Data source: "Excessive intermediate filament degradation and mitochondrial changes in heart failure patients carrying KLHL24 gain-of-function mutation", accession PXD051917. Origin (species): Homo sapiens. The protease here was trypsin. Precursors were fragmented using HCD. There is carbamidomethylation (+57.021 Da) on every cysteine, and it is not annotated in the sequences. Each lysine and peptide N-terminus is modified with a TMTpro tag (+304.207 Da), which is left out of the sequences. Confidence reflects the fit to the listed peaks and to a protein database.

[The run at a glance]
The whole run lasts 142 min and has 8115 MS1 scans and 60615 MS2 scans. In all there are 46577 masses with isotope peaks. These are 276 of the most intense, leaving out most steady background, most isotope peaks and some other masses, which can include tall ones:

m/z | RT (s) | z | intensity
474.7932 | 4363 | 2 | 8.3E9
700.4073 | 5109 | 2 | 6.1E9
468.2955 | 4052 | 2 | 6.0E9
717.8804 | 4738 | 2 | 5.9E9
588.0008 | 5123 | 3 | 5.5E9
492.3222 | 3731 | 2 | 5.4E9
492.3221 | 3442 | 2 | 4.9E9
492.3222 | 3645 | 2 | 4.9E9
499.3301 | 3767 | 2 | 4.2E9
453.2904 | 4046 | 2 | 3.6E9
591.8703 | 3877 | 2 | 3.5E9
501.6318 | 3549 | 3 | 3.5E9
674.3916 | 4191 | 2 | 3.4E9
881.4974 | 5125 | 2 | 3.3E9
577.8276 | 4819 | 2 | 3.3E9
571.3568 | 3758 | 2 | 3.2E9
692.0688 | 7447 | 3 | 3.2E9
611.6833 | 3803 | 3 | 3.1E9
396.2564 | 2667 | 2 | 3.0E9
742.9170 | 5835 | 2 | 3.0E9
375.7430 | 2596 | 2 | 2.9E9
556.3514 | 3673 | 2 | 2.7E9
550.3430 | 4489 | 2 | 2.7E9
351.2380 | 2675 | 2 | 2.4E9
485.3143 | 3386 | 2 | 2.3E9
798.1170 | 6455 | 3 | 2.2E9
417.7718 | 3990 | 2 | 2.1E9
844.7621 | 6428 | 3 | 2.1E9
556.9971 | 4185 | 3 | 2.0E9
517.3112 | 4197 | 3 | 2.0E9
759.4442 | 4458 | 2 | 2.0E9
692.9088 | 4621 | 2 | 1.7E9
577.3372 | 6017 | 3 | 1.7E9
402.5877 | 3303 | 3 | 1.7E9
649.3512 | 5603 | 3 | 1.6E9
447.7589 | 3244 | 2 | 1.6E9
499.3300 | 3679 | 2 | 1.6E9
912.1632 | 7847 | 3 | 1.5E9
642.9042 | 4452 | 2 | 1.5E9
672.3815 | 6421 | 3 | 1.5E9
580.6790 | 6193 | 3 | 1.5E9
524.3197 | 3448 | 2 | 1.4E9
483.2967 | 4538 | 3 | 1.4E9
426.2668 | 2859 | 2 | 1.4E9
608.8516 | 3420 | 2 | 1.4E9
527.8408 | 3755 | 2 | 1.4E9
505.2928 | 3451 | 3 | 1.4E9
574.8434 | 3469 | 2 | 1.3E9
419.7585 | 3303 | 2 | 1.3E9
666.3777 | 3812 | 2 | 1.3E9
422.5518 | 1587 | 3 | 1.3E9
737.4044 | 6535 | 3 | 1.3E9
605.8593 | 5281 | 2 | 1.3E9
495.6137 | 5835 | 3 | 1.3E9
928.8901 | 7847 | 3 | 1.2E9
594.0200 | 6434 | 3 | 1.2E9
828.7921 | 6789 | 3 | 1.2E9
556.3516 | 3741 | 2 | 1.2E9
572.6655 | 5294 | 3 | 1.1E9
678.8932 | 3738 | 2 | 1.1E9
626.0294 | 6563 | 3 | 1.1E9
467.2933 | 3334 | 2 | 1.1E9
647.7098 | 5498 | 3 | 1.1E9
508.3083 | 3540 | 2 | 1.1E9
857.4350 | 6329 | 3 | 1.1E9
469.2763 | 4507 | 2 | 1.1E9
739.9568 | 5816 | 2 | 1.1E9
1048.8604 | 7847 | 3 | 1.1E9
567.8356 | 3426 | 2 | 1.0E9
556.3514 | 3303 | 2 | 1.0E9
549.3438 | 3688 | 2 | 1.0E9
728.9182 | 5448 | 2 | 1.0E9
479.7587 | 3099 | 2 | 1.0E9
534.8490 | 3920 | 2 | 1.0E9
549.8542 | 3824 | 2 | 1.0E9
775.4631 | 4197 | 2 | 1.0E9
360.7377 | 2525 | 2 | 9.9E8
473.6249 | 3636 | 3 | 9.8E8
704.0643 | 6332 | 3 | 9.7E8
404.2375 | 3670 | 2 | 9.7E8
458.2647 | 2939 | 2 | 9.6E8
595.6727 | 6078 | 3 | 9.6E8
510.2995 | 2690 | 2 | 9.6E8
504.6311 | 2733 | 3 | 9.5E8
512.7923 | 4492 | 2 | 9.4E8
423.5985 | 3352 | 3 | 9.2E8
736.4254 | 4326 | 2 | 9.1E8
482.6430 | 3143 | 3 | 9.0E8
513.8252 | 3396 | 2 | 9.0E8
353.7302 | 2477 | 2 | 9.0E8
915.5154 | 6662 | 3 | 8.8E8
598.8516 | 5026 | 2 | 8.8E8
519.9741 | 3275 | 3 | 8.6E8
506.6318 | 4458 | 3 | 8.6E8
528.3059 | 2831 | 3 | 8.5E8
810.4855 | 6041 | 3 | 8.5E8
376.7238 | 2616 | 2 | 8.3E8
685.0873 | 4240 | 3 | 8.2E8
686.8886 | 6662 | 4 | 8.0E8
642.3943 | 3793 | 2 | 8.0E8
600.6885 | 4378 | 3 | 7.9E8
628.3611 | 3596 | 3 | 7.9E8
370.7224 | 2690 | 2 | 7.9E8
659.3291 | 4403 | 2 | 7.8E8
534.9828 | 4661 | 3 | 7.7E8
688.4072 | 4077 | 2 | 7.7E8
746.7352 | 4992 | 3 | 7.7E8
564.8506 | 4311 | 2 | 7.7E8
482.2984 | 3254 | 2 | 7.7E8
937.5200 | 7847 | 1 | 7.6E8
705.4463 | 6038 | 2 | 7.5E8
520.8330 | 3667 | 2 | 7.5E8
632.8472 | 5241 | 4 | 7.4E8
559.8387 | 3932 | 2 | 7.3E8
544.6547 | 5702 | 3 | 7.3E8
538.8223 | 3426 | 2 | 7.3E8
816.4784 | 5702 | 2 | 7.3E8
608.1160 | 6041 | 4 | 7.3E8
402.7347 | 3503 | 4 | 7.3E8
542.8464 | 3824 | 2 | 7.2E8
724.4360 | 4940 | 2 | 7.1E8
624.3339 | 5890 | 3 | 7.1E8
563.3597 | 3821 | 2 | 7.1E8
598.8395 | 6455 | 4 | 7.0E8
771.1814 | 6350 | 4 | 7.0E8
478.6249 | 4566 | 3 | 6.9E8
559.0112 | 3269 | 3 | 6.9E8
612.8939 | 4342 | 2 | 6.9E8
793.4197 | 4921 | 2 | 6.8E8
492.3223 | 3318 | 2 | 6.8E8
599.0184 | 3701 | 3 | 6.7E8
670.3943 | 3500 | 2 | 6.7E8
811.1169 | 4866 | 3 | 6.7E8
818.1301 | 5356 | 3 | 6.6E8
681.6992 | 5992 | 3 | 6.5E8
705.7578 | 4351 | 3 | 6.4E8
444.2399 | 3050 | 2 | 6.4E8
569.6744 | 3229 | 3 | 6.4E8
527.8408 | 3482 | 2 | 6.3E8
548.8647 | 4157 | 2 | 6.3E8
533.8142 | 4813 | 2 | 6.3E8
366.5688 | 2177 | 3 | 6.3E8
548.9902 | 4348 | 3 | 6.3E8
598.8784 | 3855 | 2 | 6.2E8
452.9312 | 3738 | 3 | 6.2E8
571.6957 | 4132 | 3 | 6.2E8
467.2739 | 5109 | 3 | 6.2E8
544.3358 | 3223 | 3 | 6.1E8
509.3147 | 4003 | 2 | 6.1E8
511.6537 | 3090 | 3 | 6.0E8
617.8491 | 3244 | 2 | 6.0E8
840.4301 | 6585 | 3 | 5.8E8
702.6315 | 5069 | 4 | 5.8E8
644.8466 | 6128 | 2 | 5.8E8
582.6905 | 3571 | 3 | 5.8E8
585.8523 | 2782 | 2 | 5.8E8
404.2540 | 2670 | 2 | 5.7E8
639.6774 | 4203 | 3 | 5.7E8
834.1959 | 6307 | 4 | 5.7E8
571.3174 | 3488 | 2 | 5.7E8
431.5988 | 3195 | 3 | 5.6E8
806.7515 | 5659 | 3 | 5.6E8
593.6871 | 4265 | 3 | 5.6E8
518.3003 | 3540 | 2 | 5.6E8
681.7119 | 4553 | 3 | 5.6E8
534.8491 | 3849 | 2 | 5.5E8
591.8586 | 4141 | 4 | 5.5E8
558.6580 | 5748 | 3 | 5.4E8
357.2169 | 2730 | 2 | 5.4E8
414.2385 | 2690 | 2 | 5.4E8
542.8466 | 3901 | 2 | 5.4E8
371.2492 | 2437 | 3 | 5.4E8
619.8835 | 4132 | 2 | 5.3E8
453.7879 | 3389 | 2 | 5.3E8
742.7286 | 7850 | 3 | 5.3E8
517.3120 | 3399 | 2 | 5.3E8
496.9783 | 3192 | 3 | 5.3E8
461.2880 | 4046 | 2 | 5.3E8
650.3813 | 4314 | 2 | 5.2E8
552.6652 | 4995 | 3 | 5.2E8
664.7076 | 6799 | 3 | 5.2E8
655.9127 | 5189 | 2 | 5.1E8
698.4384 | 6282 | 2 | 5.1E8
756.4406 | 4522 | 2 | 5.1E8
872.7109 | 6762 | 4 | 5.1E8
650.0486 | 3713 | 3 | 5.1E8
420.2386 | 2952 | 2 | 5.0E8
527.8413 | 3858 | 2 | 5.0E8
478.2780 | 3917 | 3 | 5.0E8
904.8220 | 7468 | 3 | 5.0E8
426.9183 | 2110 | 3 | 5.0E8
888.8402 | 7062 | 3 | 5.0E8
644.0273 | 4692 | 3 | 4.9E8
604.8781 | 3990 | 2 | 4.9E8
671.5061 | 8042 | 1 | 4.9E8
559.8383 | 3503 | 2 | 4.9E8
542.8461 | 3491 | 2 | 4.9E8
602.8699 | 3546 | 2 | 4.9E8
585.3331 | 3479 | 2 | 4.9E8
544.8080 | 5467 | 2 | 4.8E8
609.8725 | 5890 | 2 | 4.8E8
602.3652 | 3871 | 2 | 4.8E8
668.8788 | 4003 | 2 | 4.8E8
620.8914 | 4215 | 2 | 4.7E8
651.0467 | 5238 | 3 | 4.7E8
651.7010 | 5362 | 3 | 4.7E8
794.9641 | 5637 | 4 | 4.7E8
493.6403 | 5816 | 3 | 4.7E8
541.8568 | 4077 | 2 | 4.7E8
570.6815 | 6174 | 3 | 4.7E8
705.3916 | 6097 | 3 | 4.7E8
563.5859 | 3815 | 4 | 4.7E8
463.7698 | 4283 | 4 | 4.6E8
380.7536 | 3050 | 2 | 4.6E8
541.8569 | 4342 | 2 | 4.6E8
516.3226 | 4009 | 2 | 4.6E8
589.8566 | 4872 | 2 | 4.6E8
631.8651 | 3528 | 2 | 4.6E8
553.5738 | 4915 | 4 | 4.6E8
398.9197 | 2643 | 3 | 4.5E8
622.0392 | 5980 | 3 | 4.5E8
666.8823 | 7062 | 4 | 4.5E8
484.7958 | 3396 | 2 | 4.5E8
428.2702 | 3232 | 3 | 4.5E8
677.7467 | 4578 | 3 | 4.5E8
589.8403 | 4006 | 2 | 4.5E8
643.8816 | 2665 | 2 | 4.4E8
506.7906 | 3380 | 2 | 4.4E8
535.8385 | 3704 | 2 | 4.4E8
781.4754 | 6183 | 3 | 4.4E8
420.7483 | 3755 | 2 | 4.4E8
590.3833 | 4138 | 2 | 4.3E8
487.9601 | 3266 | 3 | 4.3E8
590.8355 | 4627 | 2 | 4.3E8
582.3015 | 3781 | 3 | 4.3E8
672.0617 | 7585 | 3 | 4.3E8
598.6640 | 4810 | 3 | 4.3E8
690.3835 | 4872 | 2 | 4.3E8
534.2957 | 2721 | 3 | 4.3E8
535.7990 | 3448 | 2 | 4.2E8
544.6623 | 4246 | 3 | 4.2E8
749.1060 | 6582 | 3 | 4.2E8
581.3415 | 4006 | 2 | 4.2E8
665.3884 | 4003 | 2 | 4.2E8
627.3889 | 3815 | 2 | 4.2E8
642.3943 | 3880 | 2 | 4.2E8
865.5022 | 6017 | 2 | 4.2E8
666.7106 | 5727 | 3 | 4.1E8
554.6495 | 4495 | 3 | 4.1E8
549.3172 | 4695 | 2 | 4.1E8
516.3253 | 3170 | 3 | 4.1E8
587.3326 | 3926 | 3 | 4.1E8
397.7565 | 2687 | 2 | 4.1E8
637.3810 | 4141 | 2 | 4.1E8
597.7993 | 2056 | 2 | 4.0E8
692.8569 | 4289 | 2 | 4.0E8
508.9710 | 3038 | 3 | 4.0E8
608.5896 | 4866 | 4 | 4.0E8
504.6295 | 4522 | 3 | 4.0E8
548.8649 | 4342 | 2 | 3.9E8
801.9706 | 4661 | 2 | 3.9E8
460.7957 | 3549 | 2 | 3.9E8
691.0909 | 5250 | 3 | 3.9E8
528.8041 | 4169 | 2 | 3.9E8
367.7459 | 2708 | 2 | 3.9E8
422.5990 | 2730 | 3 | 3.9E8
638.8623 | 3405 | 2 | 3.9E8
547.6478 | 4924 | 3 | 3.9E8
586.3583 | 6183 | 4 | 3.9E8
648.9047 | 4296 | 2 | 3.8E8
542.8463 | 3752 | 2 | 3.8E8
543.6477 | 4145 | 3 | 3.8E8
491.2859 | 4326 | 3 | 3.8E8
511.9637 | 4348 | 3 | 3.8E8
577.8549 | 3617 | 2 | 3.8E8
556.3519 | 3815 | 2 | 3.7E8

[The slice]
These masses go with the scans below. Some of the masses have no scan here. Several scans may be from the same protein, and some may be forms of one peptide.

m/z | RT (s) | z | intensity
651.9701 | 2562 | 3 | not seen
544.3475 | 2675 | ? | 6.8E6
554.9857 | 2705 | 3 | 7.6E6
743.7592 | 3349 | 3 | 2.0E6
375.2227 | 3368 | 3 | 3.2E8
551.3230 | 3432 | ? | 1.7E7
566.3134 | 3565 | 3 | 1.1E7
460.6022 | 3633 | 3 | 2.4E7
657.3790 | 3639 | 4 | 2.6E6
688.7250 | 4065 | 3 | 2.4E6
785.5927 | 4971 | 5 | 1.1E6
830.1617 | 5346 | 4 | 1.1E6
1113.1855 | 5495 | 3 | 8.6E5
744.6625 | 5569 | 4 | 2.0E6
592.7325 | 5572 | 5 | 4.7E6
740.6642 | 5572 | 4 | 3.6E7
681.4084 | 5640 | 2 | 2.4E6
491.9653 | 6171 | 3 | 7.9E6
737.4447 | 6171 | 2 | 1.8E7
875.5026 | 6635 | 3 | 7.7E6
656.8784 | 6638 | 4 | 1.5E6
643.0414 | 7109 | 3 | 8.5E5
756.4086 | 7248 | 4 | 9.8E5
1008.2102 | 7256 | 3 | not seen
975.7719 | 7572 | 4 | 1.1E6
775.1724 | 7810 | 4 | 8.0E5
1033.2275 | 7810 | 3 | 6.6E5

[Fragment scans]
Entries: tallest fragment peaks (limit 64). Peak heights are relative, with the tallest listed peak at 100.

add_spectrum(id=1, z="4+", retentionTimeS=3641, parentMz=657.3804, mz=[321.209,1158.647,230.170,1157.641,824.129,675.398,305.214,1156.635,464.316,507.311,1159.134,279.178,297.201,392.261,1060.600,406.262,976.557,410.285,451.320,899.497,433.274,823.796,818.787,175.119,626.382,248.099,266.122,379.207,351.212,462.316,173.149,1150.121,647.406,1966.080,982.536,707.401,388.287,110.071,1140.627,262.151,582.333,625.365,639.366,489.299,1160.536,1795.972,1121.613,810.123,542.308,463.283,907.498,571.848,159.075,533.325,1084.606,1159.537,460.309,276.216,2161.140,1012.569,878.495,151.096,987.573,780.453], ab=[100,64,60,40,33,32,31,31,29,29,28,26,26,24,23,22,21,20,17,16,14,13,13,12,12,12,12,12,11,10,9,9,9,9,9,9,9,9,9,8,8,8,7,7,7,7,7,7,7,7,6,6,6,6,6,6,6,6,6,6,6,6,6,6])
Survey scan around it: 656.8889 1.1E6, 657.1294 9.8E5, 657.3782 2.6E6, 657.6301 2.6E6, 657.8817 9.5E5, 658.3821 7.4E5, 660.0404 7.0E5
Annotation:
y(1) +K	451.320
y(5) 3+	433.274
y(9) 2+	878.495
y(11) 2+ +PV	976.557
y(13) 2+ +PA	1060.600
y(13) 3+	707.401
b(1) +T	406.262
b(2) +T	507.311
b(4) +PA	675.398
b(2)-H2O	489.299
a(4)	647.406
cleaved tag	305.214
First choice: TTPAPVNQTDREKEK - 0.90
Protein: Neuron navigator 1 (NAV1, Q8NEY1)

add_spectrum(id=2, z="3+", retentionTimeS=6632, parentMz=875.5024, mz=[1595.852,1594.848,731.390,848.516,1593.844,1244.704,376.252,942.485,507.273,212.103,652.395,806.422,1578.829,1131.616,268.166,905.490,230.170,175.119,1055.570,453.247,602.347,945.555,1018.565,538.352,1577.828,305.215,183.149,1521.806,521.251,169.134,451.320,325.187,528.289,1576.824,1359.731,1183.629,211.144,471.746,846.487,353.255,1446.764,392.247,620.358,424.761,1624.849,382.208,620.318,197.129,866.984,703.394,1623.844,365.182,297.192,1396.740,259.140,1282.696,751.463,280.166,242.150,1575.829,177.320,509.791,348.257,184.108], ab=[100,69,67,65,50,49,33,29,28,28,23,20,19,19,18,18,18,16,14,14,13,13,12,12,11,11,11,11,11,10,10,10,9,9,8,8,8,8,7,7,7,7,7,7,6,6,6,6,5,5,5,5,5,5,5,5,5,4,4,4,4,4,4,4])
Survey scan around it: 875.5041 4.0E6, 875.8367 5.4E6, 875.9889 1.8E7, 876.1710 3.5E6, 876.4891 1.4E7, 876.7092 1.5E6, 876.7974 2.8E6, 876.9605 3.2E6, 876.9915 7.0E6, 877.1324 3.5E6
Annotation:
y(1) +K	451.320
y(2) +S	538.352
y(3) +N	652.395
y(4) +V	751.463
y(5) +P	848.516
y(5) 2+	424.761
b(1) +A	376.252
b(3) +PE	602.347
b(4) +E	731.390
b(6) +PN	942.485
b(7) +I	1055.570
b(8) +Q	1183.629
b(9) +V	1282.696
b(10) +N	1396.740
a(1)	348.257
a(4)	703.394
PLG internal	268.166
PNI internal	325.187
NPLG internal	382.208
PNIQ internal	453.247
cleaved tag	305.215
First choice: APEEPNIQVNPLGIPVNSK - 0.99
Protein: Cell surface glycoprotein MUC18 (MCAM, P43121)
Another precursor seems to contribute: SDIGEVILVGGMTR/2 at m/z 875.99, with y(1) 175.119, b(2) 507.273, y(5) 521.251, y(6) 620.318, b(3) 620.358, b(5) 806.422, y(8) 846.487, b(6) 905.490, y(9) 945.555, y(11) 1131.616, y(12) 1244.704, y(13) 1359.731

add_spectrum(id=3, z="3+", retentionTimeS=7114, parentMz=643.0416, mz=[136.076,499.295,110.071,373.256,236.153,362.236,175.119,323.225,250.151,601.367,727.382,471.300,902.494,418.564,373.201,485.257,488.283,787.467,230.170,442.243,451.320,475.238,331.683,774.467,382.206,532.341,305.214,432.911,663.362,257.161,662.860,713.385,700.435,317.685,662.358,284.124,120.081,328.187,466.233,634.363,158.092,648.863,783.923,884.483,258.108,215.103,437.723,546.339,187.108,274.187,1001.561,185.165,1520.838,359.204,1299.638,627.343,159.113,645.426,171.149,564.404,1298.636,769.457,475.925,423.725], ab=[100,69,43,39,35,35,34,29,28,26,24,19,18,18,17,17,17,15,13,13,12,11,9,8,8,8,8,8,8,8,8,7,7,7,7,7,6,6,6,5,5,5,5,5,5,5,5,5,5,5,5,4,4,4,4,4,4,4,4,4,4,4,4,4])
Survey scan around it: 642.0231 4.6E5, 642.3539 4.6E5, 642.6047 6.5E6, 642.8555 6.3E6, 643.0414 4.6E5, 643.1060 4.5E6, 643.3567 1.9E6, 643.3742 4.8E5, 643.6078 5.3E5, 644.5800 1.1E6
Annotation: no ion series assigned
First choice: unknown

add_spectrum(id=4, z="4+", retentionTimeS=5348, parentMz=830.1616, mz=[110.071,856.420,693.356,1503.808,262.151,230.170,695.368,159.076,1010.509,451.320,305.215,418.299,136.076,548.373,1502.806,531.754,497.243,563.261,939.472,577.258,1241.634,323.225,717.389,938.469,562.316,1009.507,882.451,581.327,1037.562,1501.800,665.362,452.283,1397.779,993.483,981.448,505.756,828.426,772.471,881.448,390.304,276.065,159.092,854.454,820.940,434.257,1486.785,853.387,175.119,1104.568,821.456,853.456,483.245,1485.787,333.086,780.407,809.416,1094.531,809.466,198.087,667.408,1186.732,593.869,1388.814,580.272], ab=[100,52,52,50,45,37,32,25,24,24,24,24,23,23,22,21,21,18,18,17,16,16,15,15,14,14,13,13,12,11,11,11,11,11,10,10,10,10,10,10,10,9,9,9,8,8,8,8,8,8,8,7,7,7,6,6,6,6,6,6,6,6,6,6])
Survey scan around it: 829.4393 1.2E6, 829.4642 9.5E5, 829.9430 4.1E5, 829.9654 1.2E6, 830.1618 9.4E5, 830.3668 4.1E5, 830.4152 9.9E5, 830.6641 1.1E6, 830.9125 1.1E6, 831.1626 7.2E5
Annotation:
y(1) +K	451.320
y(5)	1186.732
y(5) 2+	593.869
y(6) 2+ +F	667.408
y(8) 2+ +PL	772.471
b(1) +E	434.257
b(3) +AG	562.316
b(4) +M	693.356
b(5) +Y	856.420
b(6) +H	993.483
b(6) 2+	497.243
b(7) 2+ +C	577.258
a(4)	665.362
a(5)	828.426
immonium H	110.071
immonium Y	136.076
cleaved tag	305.215
First choice: EAGMYHCVCCDSPLFSSEKK - 0.99
Protein: Methionine-R-sulfoxide reductase B2, mitochondrial (MSRB2, Q9Y3D2)
Another precursor seems to contribute: DCLCQLCAQPMSSSPK/3 at m/z 830.74, with y(2) 548.373, b(2) 580.272, y(5) 809.466, b(4) 853.387, b(5) 981.448, y(7) 1037.562, b(6) 1094.531

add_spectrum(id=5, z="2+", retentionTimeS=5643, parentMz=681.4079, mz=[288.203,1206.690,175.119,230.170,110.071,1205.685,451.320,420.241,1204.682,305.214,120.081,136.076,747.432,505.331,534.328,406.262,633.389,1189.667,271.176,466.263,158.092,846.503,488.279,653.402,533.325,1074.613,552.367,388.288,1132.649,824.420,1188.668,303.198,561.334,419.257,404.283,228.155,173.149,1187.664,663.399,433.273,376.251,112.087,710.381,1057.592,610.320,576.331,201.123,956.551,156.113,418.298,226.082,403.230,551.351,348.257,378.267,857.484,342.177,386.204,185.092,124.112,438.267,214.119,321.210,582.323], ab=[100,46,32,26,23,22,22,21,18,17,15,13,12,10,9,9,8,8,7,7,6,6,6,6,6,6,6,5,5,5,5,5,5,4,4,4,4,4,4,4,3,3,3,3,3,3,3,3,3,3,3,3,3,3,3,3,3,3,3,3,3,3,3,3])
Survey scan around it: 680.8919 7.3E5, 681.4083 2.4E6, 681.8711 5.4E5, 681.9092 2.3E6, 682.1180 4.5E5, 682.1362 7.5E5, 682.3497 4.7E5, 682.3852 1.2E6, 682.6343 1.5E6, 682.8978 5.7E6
Annotation:
y(1) +R	175.119
y(2) +L	288.203
y(3) +D	403.230
y(7)	857.484
y(8) +V	956.551
b(1) +T	406.262
b(2) +V	505.331
b(3) +Q	633.389
b(4) +N	747.432
b(5) +V	846.503
b(7) +LD	1074.613
y(1)-NH3	158.092
y(2)-NH3	271.176
y(3)-NH3	386.204
y(7)-H2O 2+	420.241
b(7)-NH3	1057.592
a(1)	378.267
VQN internal	342.177
immonium R-NH3	112.087
cleaved tag	305.214
First choice: TVQNVLDLR - 0.99
Protein: Neuron navigator 1 (NAV1, Q8NEY1)

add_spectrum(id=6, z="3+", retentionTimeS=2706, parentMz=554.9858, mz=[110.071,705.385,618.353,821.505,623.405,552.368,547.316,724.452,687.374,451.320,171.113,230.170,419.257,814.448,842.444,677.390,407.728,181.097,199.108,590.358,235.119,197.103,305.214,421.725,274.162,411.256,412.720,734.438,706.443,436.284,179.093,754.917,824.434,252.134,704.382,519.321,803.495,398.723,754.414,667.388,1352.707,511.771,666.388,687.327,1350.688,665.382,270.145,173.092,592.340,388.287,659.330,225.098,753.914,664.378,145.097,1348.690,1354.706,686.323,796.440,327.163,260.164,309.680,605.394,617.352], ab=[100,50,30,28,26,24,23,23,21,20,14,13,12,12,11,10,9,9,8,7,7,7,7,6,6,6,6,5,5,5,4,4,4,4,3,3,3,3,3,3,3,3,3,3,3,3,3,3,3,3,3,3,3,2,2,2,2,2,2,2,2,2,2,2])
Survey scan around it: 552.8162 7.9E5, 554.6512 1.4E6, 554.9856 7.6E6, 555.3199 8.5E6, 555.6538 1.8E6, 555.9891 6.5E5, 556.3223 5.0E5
Annotation:
y(1) +K	451.320
y(2) +T	552.368
y(3) +A	623.405
y(4) +T	724.452
y(5) +P	821.505
y(5) 2+	411.256
b(1) +N	419.257
b(2) +Q	547.316
b(3) +A	618.353
b(4) +S	705.385
b(5) +H	842.444
b(5) 2+	421.725
y(3)-H2O	605.394
y(4)-H2O	706.443
y(5)-H2O	803.495
b(4)-H2O	687.374
b(5)-H2O	824.434
b(5)-H2O 2+	412.720
b(7)-H2O 2+	511.771
a(2)	519.321
a(3)	590.358
a(4)	677.390
a(5)	814.448
TA-CO internal	145.097
PT-CO internal	171.113
TA internal	173.092
PT-H2O internal	181.097
SH-CO internal	197.103
PT internal	199.108
SH internal	225.098
HP internal	235.119
PTA-H2O internal	252.134
PTA internal	270.145
immonium H	110.071
cleaved tag	305.214
First choice: NQASHPTATK - 0.99
Protein: Neuron navigator 1 (NAV1, Q8NEY1)

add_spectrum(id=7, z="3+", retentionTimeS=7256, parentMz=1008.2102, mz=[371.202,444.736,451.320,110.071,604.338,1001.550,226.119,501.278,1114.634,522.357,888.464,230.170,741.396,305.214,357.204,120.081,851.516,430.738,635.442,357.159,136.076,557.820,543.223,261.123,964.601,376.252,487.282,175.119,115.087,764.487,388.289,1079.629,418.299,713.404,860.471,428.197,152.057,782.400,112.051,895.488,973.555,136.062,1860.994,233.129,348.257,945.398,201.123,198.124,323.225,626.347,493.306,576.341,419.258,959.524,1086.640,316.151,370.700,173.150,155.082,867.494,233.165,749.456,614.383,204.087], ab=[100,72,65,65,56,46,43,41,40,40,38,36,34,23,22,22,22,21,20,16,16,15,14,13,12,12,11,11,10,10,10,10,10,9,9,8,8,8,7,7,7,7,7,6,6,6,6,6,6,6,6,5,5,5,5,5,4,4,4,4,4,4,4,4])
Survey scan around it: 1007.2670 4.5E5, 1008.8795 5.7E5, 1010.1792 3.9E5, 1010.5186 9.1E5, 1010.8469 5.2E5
Annotation:
y(1) +K	451.320
y(2) +A	522.357
y(3) +L	635.442
y(4) +E	764.487
y(5) +S	851.516
y(6) +L	964.601
y(7) +D	1079.629
b(1) +N	419.258
b(3) +GQ	604.338
b(4) +H	741.396
b(4) 2+	371.202
b(5) +F	888.464
b(5) 2+	444.736
b(6) +I	1001.550
b(6) 2+	501.278
b(7) +I	1114.634
b(7) 2+	557.820
a(3)	576.341
a(4)	713.404
a(5)	860.471
a(6)	973.555
a(7)	1086.640
PQ-CO internal	198.124
SL internal	201.123
PQ internal	226.119
SLD internal	316.151
PQM internal	357.159
PQMA internal	428.197
PQMAD internal	543.223
immonium H	110.071
immonium F	120.081
cleaved tag	305.214
First choice: NGQHFIIPQMADSSLDLSELAK - 0.99
Protein: ARF GTPase-activating protein GIT2 (GIT2, Q14161)

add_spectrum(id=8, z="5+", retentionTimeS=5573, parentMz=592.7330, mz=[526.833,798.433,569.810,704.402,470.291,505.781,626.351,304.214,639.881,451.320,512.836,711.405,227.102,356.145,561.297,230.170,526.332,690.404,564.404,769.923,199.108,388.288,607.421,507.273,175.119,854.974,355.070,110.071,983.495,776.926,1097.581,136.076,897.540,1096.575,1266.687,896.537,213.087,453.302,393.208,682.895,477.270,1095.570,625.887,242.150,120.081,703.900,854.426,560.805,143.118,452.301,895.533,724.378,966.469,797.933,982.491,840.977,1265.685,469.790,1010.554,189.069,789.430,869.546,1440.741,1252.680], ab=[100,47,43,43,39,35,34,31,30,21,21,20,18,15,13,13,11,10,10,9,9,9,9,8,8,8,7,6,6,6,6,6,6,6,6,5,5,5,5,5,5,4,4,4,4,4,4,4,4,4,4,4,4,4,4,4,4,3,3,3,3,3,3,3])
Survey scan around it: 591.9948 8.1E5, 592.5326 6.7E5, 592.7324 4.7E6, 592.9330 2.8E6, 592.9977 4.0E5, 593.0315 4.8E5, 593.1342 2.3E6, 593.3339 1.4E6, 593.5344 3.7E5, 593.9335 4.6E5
Annotation:
y(1) +R	175.119
y(2) +K	607.421
y(2) 2+	304.214
y(6) 2+	477.270
y(7) +G	1010.554
y(7) 2+	505.781
y(8) 2+ +Q	569.810
y(9) 2+ +L	626.351
y(10) 2+ +L	682.895
y(11) 2+ +G	711.405
y(12) 2+ +M	776.926
y(13) 3+ +E	561.297
b(2) +SD	507.273
b(3) 2+ +K	470.291
b(4) 2+ +L	526.833
b(6) 2+ +PE	639.881
b(7) 2+ +E	704.402
b(8) 2+ +M	769.923
b(9) 2+ +G	798.433
b(10) 2+ +L	854.974
y(8)-H2O 2+	560.805
b(9)-H2O 2+	789.430
MG internal	189.069
PE-CO internal	199.108
PE internal	227.102
LQ internal	242.150
PEE internal	356.145
First choice: SDKLPEEMGLLQGSSGDKR - 0.99
Protein: Cell surface glycoprotein MUC18 (MCAM, P43121)

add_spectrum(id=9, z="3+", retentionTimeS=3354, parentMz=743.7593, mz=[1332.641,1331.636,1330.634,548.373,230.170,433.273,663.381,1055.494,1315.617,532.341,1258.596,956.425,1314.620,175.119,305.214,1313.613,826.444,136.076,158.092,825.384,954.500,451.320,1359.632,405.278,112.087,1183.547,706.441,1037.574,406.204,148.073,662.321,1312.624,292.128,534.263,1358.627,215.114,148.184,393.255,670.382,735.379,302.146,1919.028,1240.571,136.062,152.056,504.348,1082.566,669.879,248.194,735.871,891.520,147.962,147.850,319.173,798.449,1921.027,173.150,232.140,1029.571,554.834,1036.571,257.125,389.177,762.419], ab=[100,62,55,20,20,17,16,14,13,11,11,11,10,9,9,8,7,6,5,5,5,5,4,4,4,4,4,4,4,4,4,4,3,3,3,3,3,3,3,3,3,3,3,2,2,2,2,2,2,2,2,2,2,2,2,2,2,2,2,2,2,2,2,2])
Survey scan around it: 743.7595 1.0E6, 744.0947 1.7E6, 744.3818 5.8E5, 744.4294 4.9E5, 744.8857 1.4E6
Annotation:
y(1) +K	451.320
y(2) +P	548.373
y(4) +GT	706.441
y(6) +GQ	891.520
b(5) 2+	554.834
b(7) 2+ +TE	669.879
b(9) 2+ +GQ	762.419
cleaved tag	305.214
b(7) 2+ isotope	670.382
First choice: GKAENTEGQGTPK - 0.90
Protein: DnaJ homolog subfamily C member 17 (DNAJC17, Q9NVM6)
Another precursor seems to contribute: QVMYQQSSGR/2 at m/z 744.38, with y(1) 175.119, y(2) 232.140, y(3) 319.173, y(4) 406.204, b(2) 532.341, y(5) 534.263, y(6) 662.321, b(3) 663.381, y(7) 825.384, b(4) 826.444, b(5) 954.500, y(8) 956.425, y(9) 1055.494, b(6) 1082.566

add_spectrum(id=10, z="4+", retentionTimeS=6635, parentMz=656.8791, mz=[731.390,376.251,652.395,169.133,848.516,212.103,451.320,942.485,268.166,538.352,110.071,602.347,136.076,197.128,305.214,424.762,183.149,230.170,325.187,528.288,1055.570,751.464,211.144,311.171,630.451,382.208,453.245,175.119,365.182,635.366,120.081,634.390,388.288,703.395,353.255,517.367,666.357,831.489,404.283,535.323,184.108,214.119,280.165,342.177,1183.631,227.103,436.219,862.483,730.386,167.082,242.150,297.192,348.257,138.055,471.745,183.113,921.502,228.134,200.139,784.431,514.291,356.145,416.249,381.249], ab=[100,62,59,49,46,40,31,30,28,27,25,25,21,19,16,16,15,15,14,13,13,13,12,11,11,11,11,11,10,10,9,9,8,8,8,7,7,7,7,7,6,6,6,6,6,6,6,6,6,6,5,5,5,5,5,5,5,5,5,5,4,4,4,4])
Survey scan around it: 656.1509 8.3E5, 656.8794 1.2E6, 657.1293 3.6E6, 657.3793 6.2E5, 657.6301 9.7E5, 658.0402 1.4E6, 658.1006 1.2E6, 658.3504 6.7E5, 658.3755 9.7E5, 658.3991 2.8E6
Same neutral mass as scan 2, at another charge and at about the same time. Shared peaks include that scan's b(7), b(8), y(1), y(2), y(3), y(4), y(5) and y(5) 2+.
Annotation:
y(1) +K	451.320
y(2) +S	538.352
y(3) +N	652.395
y(4) +V	751.464
y(5) +P	848.516
y(5) 2+	424.762
b(1) +A	376.251
b(3) +PE	602.347
b(4) +E	731.390
b(6) +PN	942.485
b(7) +I	1055.570
b(8) +Q	1183.631
y(3)-H2O	634.390
y(3)-NH3	635.366
y(5)-NH3	831.489
y(5)-NH3 2+	416.249
a(1)	348.257
a(4)	703.395
PV-CO internal	169.133
PL-CO internal	183.149
PN-CO internal	184.108
PV internal	197.128
NI-CO internal	200.139
PL internal	211.144
PN internal	212.103
VN internal	214.119
PE internal	227.103
NI internal	228.134
IQ internal	242.150
PLG internal	268.166
VNP internal	311.171
PNI internal	325.187
QVN internal	342.177
PEE internal	356.145
PLGI internal	381.249
NPLG internal	382.208
PNIQ internal	453.245
PNIQVN internal	666.357
cleaved tag	305.214
First choice: APEEPNIQVNPLGIPVNSK - 0.99
Protein: Cell surface glycoprotein MUC18 (MCAM, P43121)

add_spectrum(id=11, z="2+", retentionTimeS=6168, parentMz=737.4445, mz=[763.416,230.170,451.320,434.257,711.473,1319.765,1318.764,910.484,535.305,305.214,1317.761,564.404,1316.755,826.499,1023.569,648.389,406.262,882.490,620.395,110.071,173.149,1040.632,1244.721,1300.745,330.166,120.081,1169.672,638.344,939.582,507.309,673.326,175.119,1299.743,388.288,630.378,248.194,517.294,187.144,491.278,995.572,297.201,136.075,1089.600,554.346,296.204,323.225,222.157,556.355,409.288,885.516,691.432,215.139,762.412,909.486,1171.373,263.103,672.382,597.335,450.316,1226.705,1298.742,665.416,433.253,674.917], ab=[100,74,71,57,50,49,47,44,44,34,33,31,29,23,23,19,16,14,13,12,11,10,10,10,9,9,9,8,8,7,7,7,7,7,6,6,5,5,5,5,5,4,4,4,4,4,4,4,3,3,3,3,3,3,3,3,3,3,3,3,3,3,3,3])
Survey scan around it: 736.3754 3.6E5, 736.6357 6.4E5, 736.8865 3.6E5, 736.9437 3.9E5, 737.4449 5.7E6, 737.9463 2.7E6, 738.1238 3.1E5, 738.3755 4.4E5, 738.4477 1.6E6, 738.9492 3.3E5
Annotation:
y(1) +K	451.320
y(2) +L	564.404
y(3) +F	711.473
y(4) +D	826.499
y(5) +I	939.582
y(6) +T	1040.632
b(1) +E	434.257
b(2) +T	535.305
b(3) +I	648.389
b(4) +D	763.416
b(5) +F	910.484
b(6) +L	1023.569
b(2)-H2O	517.294
b(3)-H2O	630.378
a(1)	406.262
a(2)	507.309
a(3)	620.395
a(5)	882.490
a(6)	995.572
TI-CO internal	187.144
TI internal	215.139
DF internal	263.103
TID internal	330.166
immonium F	120.081
cleaved tag	305.214
First choice: ETIDFLK - 0.99
Protein: Neuron navigator 1 (NAV1, Q8NEY1)

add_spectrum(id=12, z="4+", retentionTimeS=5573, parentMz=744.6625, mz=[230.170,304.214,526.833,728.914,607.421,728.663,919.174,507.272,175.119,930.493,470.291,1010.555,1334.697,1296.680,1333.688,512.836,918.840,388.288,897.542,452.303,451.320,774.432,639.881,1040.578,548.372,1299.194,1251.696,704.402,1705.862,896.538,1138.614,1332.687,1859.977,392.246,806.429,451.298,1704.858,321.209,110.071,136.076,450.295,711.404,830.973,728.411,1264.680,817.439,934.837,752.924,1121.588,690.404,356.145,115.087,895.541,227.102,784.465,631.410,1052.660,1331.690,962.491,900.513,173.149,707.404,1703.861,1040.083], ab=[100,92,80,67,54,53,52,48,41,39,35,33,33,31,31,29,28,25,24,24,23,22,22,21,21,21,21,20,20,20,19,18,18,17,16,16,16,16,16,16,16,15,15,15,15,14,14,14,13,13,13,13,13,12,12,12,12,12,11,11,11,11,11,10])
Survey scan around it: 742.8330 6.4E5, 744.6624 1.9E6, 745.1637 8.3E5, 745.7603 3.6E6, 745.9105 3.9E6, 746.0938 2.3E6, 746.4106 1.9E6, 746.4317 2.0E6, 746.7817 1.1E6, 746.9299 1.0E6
Compared with scan 8, this peptide measures about 15.99 Da heavier. The peaks in common include scan 8's b(4) 2+, b(6) 2+, b(7) 2+, y(1), y(2), y(2) 2+, y(7) and y(11) 2+. Moved by the same mass, divided by the ion's charge: scan 8's b(9) 2+ to 806.429.
Annotation:
y(1) +R	175.119
y(2) +K	607.421
y(2) 2+	304.214
y(7)	1010.555
y(8) +Q	1138.614
y(9) +L	1251.696
y(11) 2+ +GL	711.404
y(15) 2+	962.491
b(1) +S	392.246
b(2) +D	507.272
b(3) 2+ +K	470.291
b(4) +L	1052.660
b(4) 2+	526.833
b(6) 2+ +PE	639.881
b(7) 2+ +E	704.402
b(9) 2+ +M(+15.99)G	806.429
y(8)-NH3	1121.588
y(15)-CH4SO	1859.977
y(15)-CH4SO 2+	930.493
p-CH4SO 4+	728.663
PEE internal	356.145
p-CH4SO 4+ isotope	728.914
First choice: SDKLPEEM(+15.99)GLLQGSSGDKR - 0.99
Protein: Cell surface glycoprotein MUC18 (MCAM, P43121)

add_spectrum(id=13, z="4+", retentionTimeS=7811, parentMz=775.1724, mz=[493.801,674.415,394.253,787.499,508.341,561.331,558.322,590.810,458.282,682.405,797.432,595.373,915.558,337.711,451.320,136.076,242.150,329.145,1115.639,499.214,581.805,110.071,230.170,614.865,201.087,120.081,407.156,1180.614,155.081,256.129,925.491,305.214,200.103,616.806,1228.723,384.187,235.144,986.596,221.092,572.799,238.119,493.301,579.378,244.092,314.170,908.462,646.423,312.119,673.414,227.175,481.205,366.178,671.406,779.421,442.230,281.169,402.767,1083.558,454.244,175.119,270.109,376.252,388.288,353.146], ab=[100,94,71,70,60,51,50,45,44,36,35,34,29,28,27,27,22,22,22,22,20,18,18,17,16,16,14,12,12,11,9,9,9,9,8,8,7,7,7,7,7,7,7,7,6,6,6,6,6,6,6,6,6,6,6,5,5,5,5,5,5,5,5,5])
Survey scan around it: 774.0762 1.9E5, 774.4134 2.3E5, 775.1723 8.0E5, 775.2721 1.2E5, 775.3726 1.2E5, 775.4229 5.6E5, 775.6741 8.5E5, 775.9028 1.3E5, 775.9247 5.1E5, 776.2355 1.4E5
Annotation:
y(1) +K	451.320
y(2) +G	508.341
y(3) +S	595.373
y(4) +S	682.405
y(5) +D	797.432
y(6) +Q	925.491
y(8) +GT	1083.558
y(9) +P	1180.614
y(9) 2+	590.810
b(1) +A	376.252
b(3) +GQ	561.331
b(4) +I	674.415
b(5) +L	787.499
b(6) +Q	915.558
b(7) +A	986.596
b(8) +E	1115.639
b(9) +L	1228.723
y(5)-H2O	779.421
y(6)-NH3	908.462
y(6)-H2O 2+	454.244
y(9)-H2O 2+	581.805
a(4)	646.423
PG internal	155.081
QA internal	200.103
AE internal	201.087
YG internal	221.092
IL internal	227.175
PGT-H2O internal	238.119
QI internal	242.150
QD internal	244.092
PGT internal	256.129
DPG internal	270.109
AEL internal	314.170
QAE internal	329.145
PGTQ internal	384.187
YGAD internal	407.156
LQAE internal	442.230
PGTQD internal	499.214
immonium Y	136.076
cleaved tag	305.214
First choice: AGQILQAELLAVYGADPGTQDSSGK - 0.99
Protein: ARF GTPase-activating protein GIT2 (GIT2, Q14161)

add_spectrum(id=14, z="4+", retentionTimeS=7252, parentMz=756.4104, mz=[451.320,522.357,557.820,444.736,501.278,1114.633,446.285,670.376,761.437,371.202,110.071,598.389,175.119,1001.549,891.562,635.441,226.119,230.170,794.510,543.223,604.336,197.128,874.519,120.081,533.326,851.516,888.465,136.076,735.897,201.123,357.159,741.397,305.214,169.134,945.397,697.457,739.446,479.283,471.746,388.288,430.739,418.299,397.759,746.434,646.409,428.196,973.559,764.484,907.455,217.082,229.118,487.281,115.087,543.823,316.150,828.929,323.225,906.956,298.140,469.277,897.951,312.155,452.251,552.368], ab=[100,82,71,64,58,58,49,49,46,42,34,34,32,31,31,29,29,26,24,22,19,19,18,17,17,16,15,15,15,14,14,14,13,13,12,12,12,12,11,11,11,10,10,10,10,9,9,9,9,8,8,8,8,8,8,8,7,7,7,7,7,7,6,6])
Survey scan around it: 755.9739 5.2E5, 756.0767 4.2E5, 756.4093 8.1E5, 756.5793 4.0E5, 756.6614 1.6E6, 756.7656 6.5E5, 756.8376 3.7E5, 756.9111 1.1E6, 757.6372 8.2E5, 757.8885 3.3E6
The same neutral mass as scan 7, at another charge and at about the same time. The peaks in common include that scan's b(6) 2+, b(7), b(7) 2+, y(1), y(2), y(3), y(4) and y(5).
Annotation:
y(1) +K	451.320
y(2) +A	522.357
y(3) +L	635.441
y(4) +E	764.484
y(5) +S	851.516
b(3) +NGQ	604.336
b(4) +H	741.397
b(4) 2+	371.202
b(5) +F	888.465
b(5) 2+	444.736
b(6) +I	1001.549
b(6) 2+	501.278
b(7) +I	1114.633
b(7) 2+	557.820
b(9) 2+ +PQ	670.376
b(10) 2+ +M	735.897
b(12) 2+ +AD	828.929
y(14)-NH3 2+	897.951
b(14)-H2O 2+	906.956
b(14)-NH3 2+	907.455
a(6)	973.559
SL internal	201.123
SE internal	217.082
PQ internal	226.119
LD internal	229.118
SLD-H2O internal	298.140
SLD internal	316.150
PQM internal	357.159
PQMA internal	428.196
PQMAD internal	543.223
immonium H	110.071
immonium F	120.081
cleaved tag	305.214
First choice: NGQHFIIPQMADSSLDLSELAK - 0.99
Protein: ARF GTPase-activating protein GIT2 (GIT2, Q14161)

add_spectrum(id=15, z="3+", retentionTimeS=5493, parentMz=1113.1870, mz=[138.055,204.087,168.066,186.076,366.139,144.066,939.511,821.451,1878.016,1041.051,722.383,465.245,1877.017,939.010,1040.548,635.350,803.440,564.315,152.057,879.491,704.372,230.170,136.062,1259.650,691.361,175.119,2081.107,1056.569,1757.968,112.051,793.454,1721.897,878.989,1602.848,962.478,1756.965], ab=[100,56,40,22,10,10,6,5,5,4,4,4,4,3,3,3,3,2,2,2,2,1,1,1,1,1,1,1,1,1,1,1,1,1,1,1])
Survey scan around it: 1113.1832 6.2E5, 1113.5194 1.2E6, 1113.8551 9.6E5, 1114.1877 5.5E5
Annotation:
y(1) +R	175.119
b(1) +C	465.245
b(2) +V	564.315
b(3) +A	635.350
b(4) +S	722.383
b(5) +V	821.451
b(4)-H2O	704.372
b(5)-H2O	803.440
a(5)	793.454
oxonium HexNAc fragment	138.055
oxonium HexNAc fragment	144.066
oxonium HexNAc-2H2O	168.066
oxonium HexNAc-H2O	186.076
oxonium HexNAc	204.087
oxonium HexHexNAc	366.139
Y1 2+	939.010
Y2 2+	1040.548
Y1	1877.017
Y1 2+ isotope	939.511
Y2 2+ isotope	1041.051
Y1 isotope	1878.016
First choice: CVASVPSIPGLN(+1663.61)R - 0.90
Protein: Cell surface glycoprotein MUC18 (MCAM, P43121)

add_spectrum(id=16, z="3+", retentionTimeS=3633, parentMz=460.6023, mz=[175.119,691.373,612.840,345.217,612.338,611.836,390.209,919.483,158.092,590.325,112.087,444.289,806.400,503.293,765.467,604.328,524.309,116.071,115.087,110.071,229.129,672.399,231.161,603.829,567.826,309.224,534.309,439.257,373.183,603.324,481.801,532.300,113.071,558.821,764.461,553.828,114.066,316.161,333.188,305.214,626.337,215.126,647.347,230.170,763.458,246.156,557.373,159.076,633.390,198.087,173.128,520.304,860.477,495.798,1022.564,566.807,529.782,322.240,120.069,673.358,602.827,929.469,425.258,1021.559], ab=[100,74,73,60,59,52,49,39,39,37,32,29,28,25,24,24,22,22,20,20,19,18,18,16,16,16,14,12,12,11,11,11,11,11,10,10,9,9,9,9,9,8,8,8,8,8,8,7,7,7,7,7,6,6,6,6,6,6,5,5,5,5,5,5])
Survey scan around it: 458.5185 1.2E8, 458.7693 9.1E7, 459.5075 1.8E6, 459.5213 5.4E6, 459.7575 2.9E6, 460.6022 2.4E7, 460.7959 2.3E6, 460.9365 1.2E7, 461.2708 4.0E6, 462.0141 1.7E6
Annotation:
y(1) +R	175.119
y(2) +A	246.156
y(3) +S	333.188
y(4) +G	390.209
y(5) +L	503.293
y(6) +S	590.325
y(7) +T	691.373
y(8) +D	806.400
y(9) +L	919.483
b(1) 2+ +R	231.161
b(3) 2+ +LD	345.217
b(5) 2+ +TS	439.257
b(6) 2+ +L	495.798
b(7) 2+ +G	524.309
b(8) 2+ +S	567.826
y(1)-NH3	158.092
y(2)-NH3	229.129
y(3)-NH3	316.161
y(4)-NH3	373.183
y(7)-H2O	673.358
b(2)-NH3	557.373
b(3)-NH3	672.399
b(5)-NH3	860.477
b(8)-H2O 2+	558.821
SA internal	159.076
immonium R-NH3	112.087
cleaved tag	305.214
First choice: RLDTSLGSAR - 0.99
Protein: Methionine-R-sulfoxide reductase B2, mitochondrial (MSRB2, Q9Y3D2)

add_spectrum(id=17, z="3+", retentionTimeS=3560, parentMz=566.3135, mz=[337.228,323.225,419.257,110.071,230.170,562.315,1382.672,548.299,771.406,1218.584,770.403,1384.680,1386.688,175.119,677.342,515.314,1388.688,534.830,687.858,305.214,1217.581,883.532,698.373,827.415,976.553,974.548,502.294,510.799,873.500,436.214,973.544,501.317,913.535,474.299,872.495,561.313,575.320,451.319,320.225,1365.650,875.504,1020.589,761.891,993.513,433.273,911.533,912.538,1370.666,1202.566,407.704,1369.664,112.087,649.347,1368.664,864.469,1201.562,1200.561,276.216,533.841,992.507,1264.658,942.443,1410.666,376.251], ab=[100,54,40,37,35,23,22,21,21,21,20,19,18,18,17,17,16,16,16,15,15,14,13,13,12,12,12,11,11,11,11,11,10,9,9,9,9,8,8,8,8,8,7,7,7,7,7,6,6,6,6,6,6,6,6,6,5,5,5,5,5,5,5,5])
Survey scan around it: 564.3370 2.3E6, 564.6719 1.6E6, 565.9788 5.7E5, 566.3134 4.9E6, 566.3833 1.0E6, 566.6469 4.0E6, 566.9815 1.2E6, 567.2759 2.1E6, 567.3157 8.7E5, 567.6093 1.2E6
Annotation:
y(1) +R	175.119
y(10) 2+	575.320
y(11) +D	1264.658
b(1) +A	376.251
b(2) +G	433.273
b(3) +D	548.299
b(5)-H2O	698.373
immonium H	110.071
immonium R-NH3	112.087
cleaved tag	305.214
First choice: AGDAPNRRSGHVR - 0.50
Protein: Thioredoxin reductase 3 (TXNRD3, Q86VQ6), if the peptide is right

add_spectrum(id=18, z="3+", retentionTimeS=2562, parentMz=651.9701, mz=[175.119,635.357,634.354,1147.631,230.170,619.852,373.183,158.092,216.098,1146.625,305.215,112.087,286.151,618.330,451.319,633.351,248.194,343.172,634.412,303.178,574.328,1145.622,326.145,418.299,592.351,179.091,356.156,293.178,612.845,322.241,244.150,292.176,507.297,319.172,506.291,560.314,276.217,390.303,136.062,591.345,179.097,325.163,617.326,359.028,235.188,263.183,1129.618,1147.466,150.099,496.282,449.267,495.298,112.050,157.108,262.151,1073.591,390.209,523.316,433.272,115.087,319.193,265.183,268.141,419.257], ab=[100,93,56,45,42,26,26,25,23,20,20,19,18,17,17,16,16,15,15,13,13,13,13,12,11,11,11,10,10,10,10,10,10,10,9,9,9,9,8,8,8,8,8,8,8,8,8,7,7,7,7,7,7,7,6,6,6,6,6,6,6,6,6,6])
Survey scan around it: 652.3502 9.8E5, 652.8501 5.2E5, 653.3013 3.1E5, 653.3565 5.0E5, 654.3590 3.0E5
Annotation:
y(1) +R	175.119
y(2) +S	262.151
b(1) +Q	433.272
y(1)-H2O	157.108
y(1)-NH3	158.092
y(3)-H2O	373.183
immonium R-NH3	112.087
cleaved tag	305.215
First choice: QAQAQESEEEEESR - 0.60
Protein: DnaJ homolog subfamily C member 17 (DNAJC17, Q9NVM6), if the peptide is right

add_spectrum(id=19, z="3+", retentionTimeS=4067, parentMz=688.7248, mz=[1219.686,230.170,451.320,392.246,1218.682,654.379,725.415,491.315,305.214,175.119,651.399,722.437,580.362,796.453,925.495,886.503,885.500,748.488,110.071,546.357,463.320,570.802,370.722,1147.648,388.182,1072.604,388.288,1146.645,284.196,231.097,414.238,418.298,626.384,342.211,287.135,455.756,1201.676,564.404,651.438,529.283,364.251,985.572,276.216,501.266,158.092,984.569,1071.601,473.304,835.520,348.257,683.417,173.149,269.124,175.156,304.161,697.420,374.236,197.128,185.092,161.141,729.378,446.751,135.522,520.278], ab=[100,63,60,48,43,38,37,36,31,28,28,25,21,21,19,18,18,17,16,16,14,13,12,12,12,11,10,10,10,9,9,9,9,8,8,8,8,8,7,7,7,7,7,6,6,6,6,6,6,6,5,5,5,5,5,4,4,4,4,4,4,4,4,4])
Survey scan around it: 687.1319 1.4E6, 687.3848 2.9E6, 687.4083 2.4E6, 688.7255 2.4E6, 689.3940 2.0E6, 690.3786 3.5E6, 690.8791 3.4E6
Annotation:
y(1) +K	451.320
y(2) +I	564.404
y(3) +S	651.438
y(4) +P	748.488
y(5) +S	835.520
b(1) +L	418.298
b(2) +Q	546.357
b(3) +H	683.417
b(3) 2+	342.211
b(4) 2+ +G	370.722
b(5) 2+ +S	414.238
b(7) 2+ +TE	529.283
y(9)-H2O	1219.686
b(6)-H2O 2+	455.756
b(7)-H2O 2+	520.278
b(8)-H2O 2+	570.802
immonium H	110.071
cleaved tag	305.214
First choice: LQHGSTETASPSIK - 0.99
Protein: Neuron navigator 1 (NAV1, Q8NEY1)
Another precursor seems to contribute: SVYAAEK/2 at m/z 688.41, with b(2) 491.315, y(2) 580.362, y(3) 651.399, b(3) 654.379, y(4) 722.437, b(4) 725.415, b(5) 796.453, y(5) 885.500, b(6) 925.495, y(6) 984.569

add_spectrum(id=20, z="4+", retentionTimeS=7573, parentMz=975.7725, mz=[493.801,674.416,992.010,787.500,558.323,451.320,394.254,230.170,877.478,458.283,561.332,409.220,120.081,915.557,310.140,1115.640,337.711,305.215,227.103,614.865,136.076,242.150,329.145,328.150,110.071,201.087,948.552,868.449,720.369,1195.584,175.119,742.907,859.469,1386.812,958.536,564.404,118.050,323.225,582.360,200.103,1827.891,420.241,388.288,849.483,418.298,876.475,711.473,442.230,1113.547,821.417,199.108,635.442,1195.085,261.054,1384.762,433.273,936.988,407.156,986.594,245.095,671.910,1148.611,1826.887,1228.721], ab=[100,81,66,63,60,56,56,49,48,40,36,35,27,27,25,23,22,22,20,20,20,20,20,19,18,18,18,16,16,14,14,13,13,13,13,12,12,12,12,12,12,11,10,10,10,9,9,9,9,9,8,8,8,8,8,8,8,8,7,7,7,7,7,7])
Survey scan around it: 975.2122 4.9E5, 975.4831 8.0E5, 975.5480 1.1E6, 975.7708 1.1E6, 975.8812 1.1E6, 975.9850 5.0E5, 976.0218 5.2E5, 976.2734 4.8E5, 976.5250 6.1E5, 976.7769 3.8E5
Compared with scan 13, the neutral mass is about 802.40 Da heavier. The peaks in common include that scan's b(3), b(4), b(5), b(6), b(7), b(8) and b(9). Moved by the same mass, divided by the ion's charge: that scan's y(9) 2+ to 992.010 (y(16) 2+ here).
Annotation:
y(1) +R	175.119
y(3) +YA	409.220
y(6) +PVD	720.369
y(7) +T	821.417
y(11) 2+	742.907
y(16) 2+	992.010
y(19) 2+ +GAD	1113.547
y(20) 2+ +Y	1195.085
b(2) +AG	433.273
b(3) +Q	561.332
b(4) +I	674.416
b(5) +L	787.500
b(6) +Q	915.557
b(7) +A	986.594
b(8) +E	1115.640
b(9) +L	1228.721
QAE internal	329.145
YGAD internal	407.156
LQAE internal	442.230
immonium Y	136.076
cleaved tag	305.215
y(20) 2+ isotope	1195.584
First choice: AGQILQAELLAVYGADPGTQDSSGKTPVDYAR - 0.99
Protein: ARF GTPase-activating protein GIT2 (GIT2, Q14161)

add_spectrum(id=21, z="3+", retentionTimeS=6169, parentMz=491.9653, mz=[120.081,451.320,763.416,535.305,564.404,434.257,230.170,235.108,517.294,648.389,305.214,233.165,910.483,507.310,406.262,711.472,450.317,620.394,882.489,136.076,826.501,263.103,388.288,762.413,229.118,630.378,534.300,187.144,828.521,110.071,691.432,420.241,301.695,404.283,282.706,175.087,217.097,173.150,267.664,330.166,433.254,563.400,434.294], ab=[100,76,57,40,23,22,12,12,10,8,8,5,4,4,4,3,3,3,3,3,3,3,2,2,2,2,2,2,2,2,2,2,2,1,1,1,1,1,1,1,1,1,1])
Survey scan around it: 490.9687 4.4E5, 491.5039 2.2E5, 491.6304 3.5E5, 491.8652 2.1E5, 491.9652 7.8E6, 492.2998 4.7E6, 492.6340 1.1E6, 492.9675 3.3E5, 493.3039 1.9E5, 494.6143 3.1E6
The same neutral mass as scan 11, at another charge and at about the same time. The peaks in common include scan 11's b(2), b(3), b(4), b(5), y(1), y(2), y(3) and y(4).
Annotation:
y(1) +K	451.320
y(2) +L	564.404
y(2) 2+	282.706
y(3) +F	711.472
y(4) +D	826.501
b(1) +E	434.257
b(2) +T	535.305
b(3) +I	648.389
b(4) +D	763.416
b(5) +F	910.483
y(1)-NH3	434.294
b(2)-H2O	517.294
b(3)-H2O	630.378
a(1)	406.262
a(2)	507.310
a(3)	620.394
a(5)	882.489
ID internal	229.118
DF-CO internal	235.108
DF internal	263.103
TID internal	330.166
immonium F	120.081
cleaved tag	305.214
First choice: ETIDFLK - 0.99
Protein: Neuron navigator 1 (NAV1, Q8NEY1)

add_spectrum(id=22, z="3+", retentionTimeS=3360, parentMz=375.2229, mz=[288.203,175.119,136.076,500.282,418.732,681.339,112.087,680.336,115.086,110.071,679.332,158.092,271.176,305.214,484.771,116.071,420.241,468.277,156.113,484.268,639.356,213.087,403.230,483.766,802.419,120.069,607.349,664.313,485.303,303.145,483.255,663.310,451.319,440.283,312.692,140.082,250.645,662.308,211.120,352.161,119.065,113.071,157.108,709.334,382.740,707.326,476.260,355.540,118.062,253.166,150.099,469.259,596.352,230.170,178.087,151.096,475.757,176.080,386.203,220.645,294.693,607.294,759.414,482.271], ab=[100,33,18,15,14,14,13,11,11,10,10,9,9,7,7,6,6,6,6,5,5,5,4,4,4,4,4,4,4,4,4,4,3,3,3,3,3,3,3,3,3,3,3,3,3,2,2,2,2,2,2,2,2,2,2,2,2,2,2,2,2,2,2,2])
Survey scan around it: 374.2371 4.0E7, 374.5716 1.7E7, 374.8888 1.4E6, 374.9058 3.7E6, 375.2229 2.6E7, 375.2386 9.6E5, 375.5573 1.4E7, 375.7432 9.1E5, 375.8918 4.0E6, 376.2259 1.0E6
Annotation: no ion series assigned
First choice: no peptide assigned

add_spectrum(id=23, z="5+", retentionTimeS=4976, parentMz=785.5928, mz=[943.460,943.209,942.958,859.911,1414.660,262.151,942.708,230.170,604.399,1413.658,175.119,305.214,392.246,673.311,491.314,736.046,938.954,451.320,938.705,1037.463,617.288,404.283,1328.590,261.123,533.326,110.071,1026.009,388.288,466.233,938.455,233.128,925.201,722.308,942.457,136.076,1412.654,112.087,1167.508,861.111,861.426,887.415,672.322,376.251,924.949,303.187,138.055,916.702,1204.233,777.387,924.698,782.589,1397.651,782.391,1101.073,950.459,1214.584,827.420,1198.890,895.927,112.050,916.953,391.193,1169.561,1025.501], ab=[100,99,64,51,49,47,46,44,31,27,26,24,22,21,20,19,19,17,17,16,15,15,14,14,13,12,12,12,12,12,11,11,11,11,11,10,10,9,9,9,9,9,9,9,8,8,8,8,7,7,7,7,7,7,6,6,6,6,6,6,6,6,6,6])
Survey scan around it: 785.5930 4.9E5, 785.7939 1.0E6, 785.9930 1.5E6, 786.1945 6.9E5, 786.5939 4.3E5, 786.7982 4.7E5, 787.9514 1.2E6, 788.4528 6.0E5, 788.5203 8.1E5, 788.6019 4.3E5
Annotation:
y(1) +R	175.119
y(2) +S	262.151
y(3) +E	391.193
y(5) +PE	617.288
y(8) 2+ +ASR	466.233
y(12) 2+	673.311
y(15) 2+ +PYL	859.911
y(20) 3+	827.420
y(21) 3+ +T	861.111
b(3) 2+ +GSR	303.187
b(9) 2+	672.322
b(14) 2+	887.415
b(15) 3+ +K	736.046
y(12)-NH3	1328.590
immonium R-NH3	112.087
immonium Y	136.076
cleaved tag	305.214
First choice: GSRPMSMYETGSGQKPYLPMGEASRPEESR - 0.90
Protein: ARF GTPase-activating protein GIT2 (GIT2, Q14161)

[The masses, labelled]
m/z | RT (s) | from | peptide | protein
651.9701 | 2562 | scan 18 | QAQAQESEEEEESR (uncertain) | DNAJC17, if the peptide is right
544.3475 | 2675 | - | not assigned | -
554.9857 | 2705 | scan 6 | NQASHPTATK | NAV1
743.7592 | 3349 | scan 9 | GKAENTEGQGTPK | DNAJC17
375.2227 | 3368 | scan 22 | not assigned | -
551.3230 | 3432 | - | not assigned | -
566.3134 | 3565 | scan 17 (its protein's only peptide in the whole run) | AGDAPNRRSGHVR (only a guess) | TXNRD3, if the peptide is right (rests on one peptide)
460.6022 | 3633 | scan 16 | RLDTSLGSAR | MSRB2
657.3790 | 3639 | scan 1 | TTPAPVNQTDREKEK | NAV1
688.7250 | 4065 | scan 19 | LQHGSTETASPSIK | NAV1
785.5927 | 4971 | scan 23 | GSRPMSMYETGSGQKPYLPMGEASRPEESR | GIT2
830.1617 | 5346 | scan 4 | EAGMYHCVCCDSPLFSSEKK | MSRB2
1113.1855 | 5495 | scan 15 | CVASVPSIPGLN(+1663.61)R | MCAM
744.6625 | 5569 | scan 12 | SDKLPEEM(+15.99)GLLQGSSGDKR | MCAM
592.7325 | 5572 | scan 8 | SDKLPEEMGLLQGSSGDKR | MCAM
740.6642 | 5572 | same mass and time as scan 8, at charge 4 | SDKLPEEMGLLQGSSGDKR | MCAM
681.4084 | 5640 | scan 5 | TVQNVLDLR | NAV1
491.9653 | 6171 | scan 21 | ETIDFLK | NAV1
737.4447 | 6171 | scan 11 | ETIDFLK | NAV1
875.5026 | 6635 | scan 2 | APEEPNIQVNPLGIPVNSK | MCAM
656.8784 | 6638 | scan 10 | APEEPNIQVNPLGIPVNSK | MCAM
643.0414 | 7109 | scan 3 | not assigned | -
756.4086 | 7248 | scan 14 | NGQHFIIPQMADSSLDLSELAK | GIT2
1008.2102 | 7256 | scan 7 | NGQHFIIPQMADSSLDLSELAK | GIT2
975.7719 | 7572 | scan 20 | AGQILQAELLAVYGADPGTQDSSGKTPVDYAR | GIT2
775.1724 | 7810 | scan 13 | AGQILQAELLAVYGADPGTQDSSGK | GIT2
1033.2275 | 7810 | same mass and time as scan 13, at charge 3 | AGQILQAELLAVYGADPGTQDSSGK | GIT2

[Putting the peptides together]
- Scans 1, 5, 6, 11, 19 and 21: 5 peptides of Neuron navigator 1 (NAV1, Q8NEY1). These scans cover residues 261-269, 726-740, 767-776, 1144-1150 and 1256-1269 of its 1877 residues.
- Scans 2, 8, 10, 12 and 15: 3 peptides of Cell surface glycoprotein MUC18 (MCAM, P43121). These scans cover residues 135-153, 407-419 and 614-632 of its 646 residues.
- Scans 4 and 16: 2 peptides of Methionine-R-sulfoxide reductase B2, mitochondrial (MSRB2, Q9Y3D2). These scans cover residues 84-103 and 132-141 of its 182 residues.
- Scans 7, 13, 14, 20 and 23: 4 peptides of ARF GTPase-activating protein GIT2 (GIT2, Q14161). These scans cover residues 177-208, 243-264 and 509-538 of its 759 residues.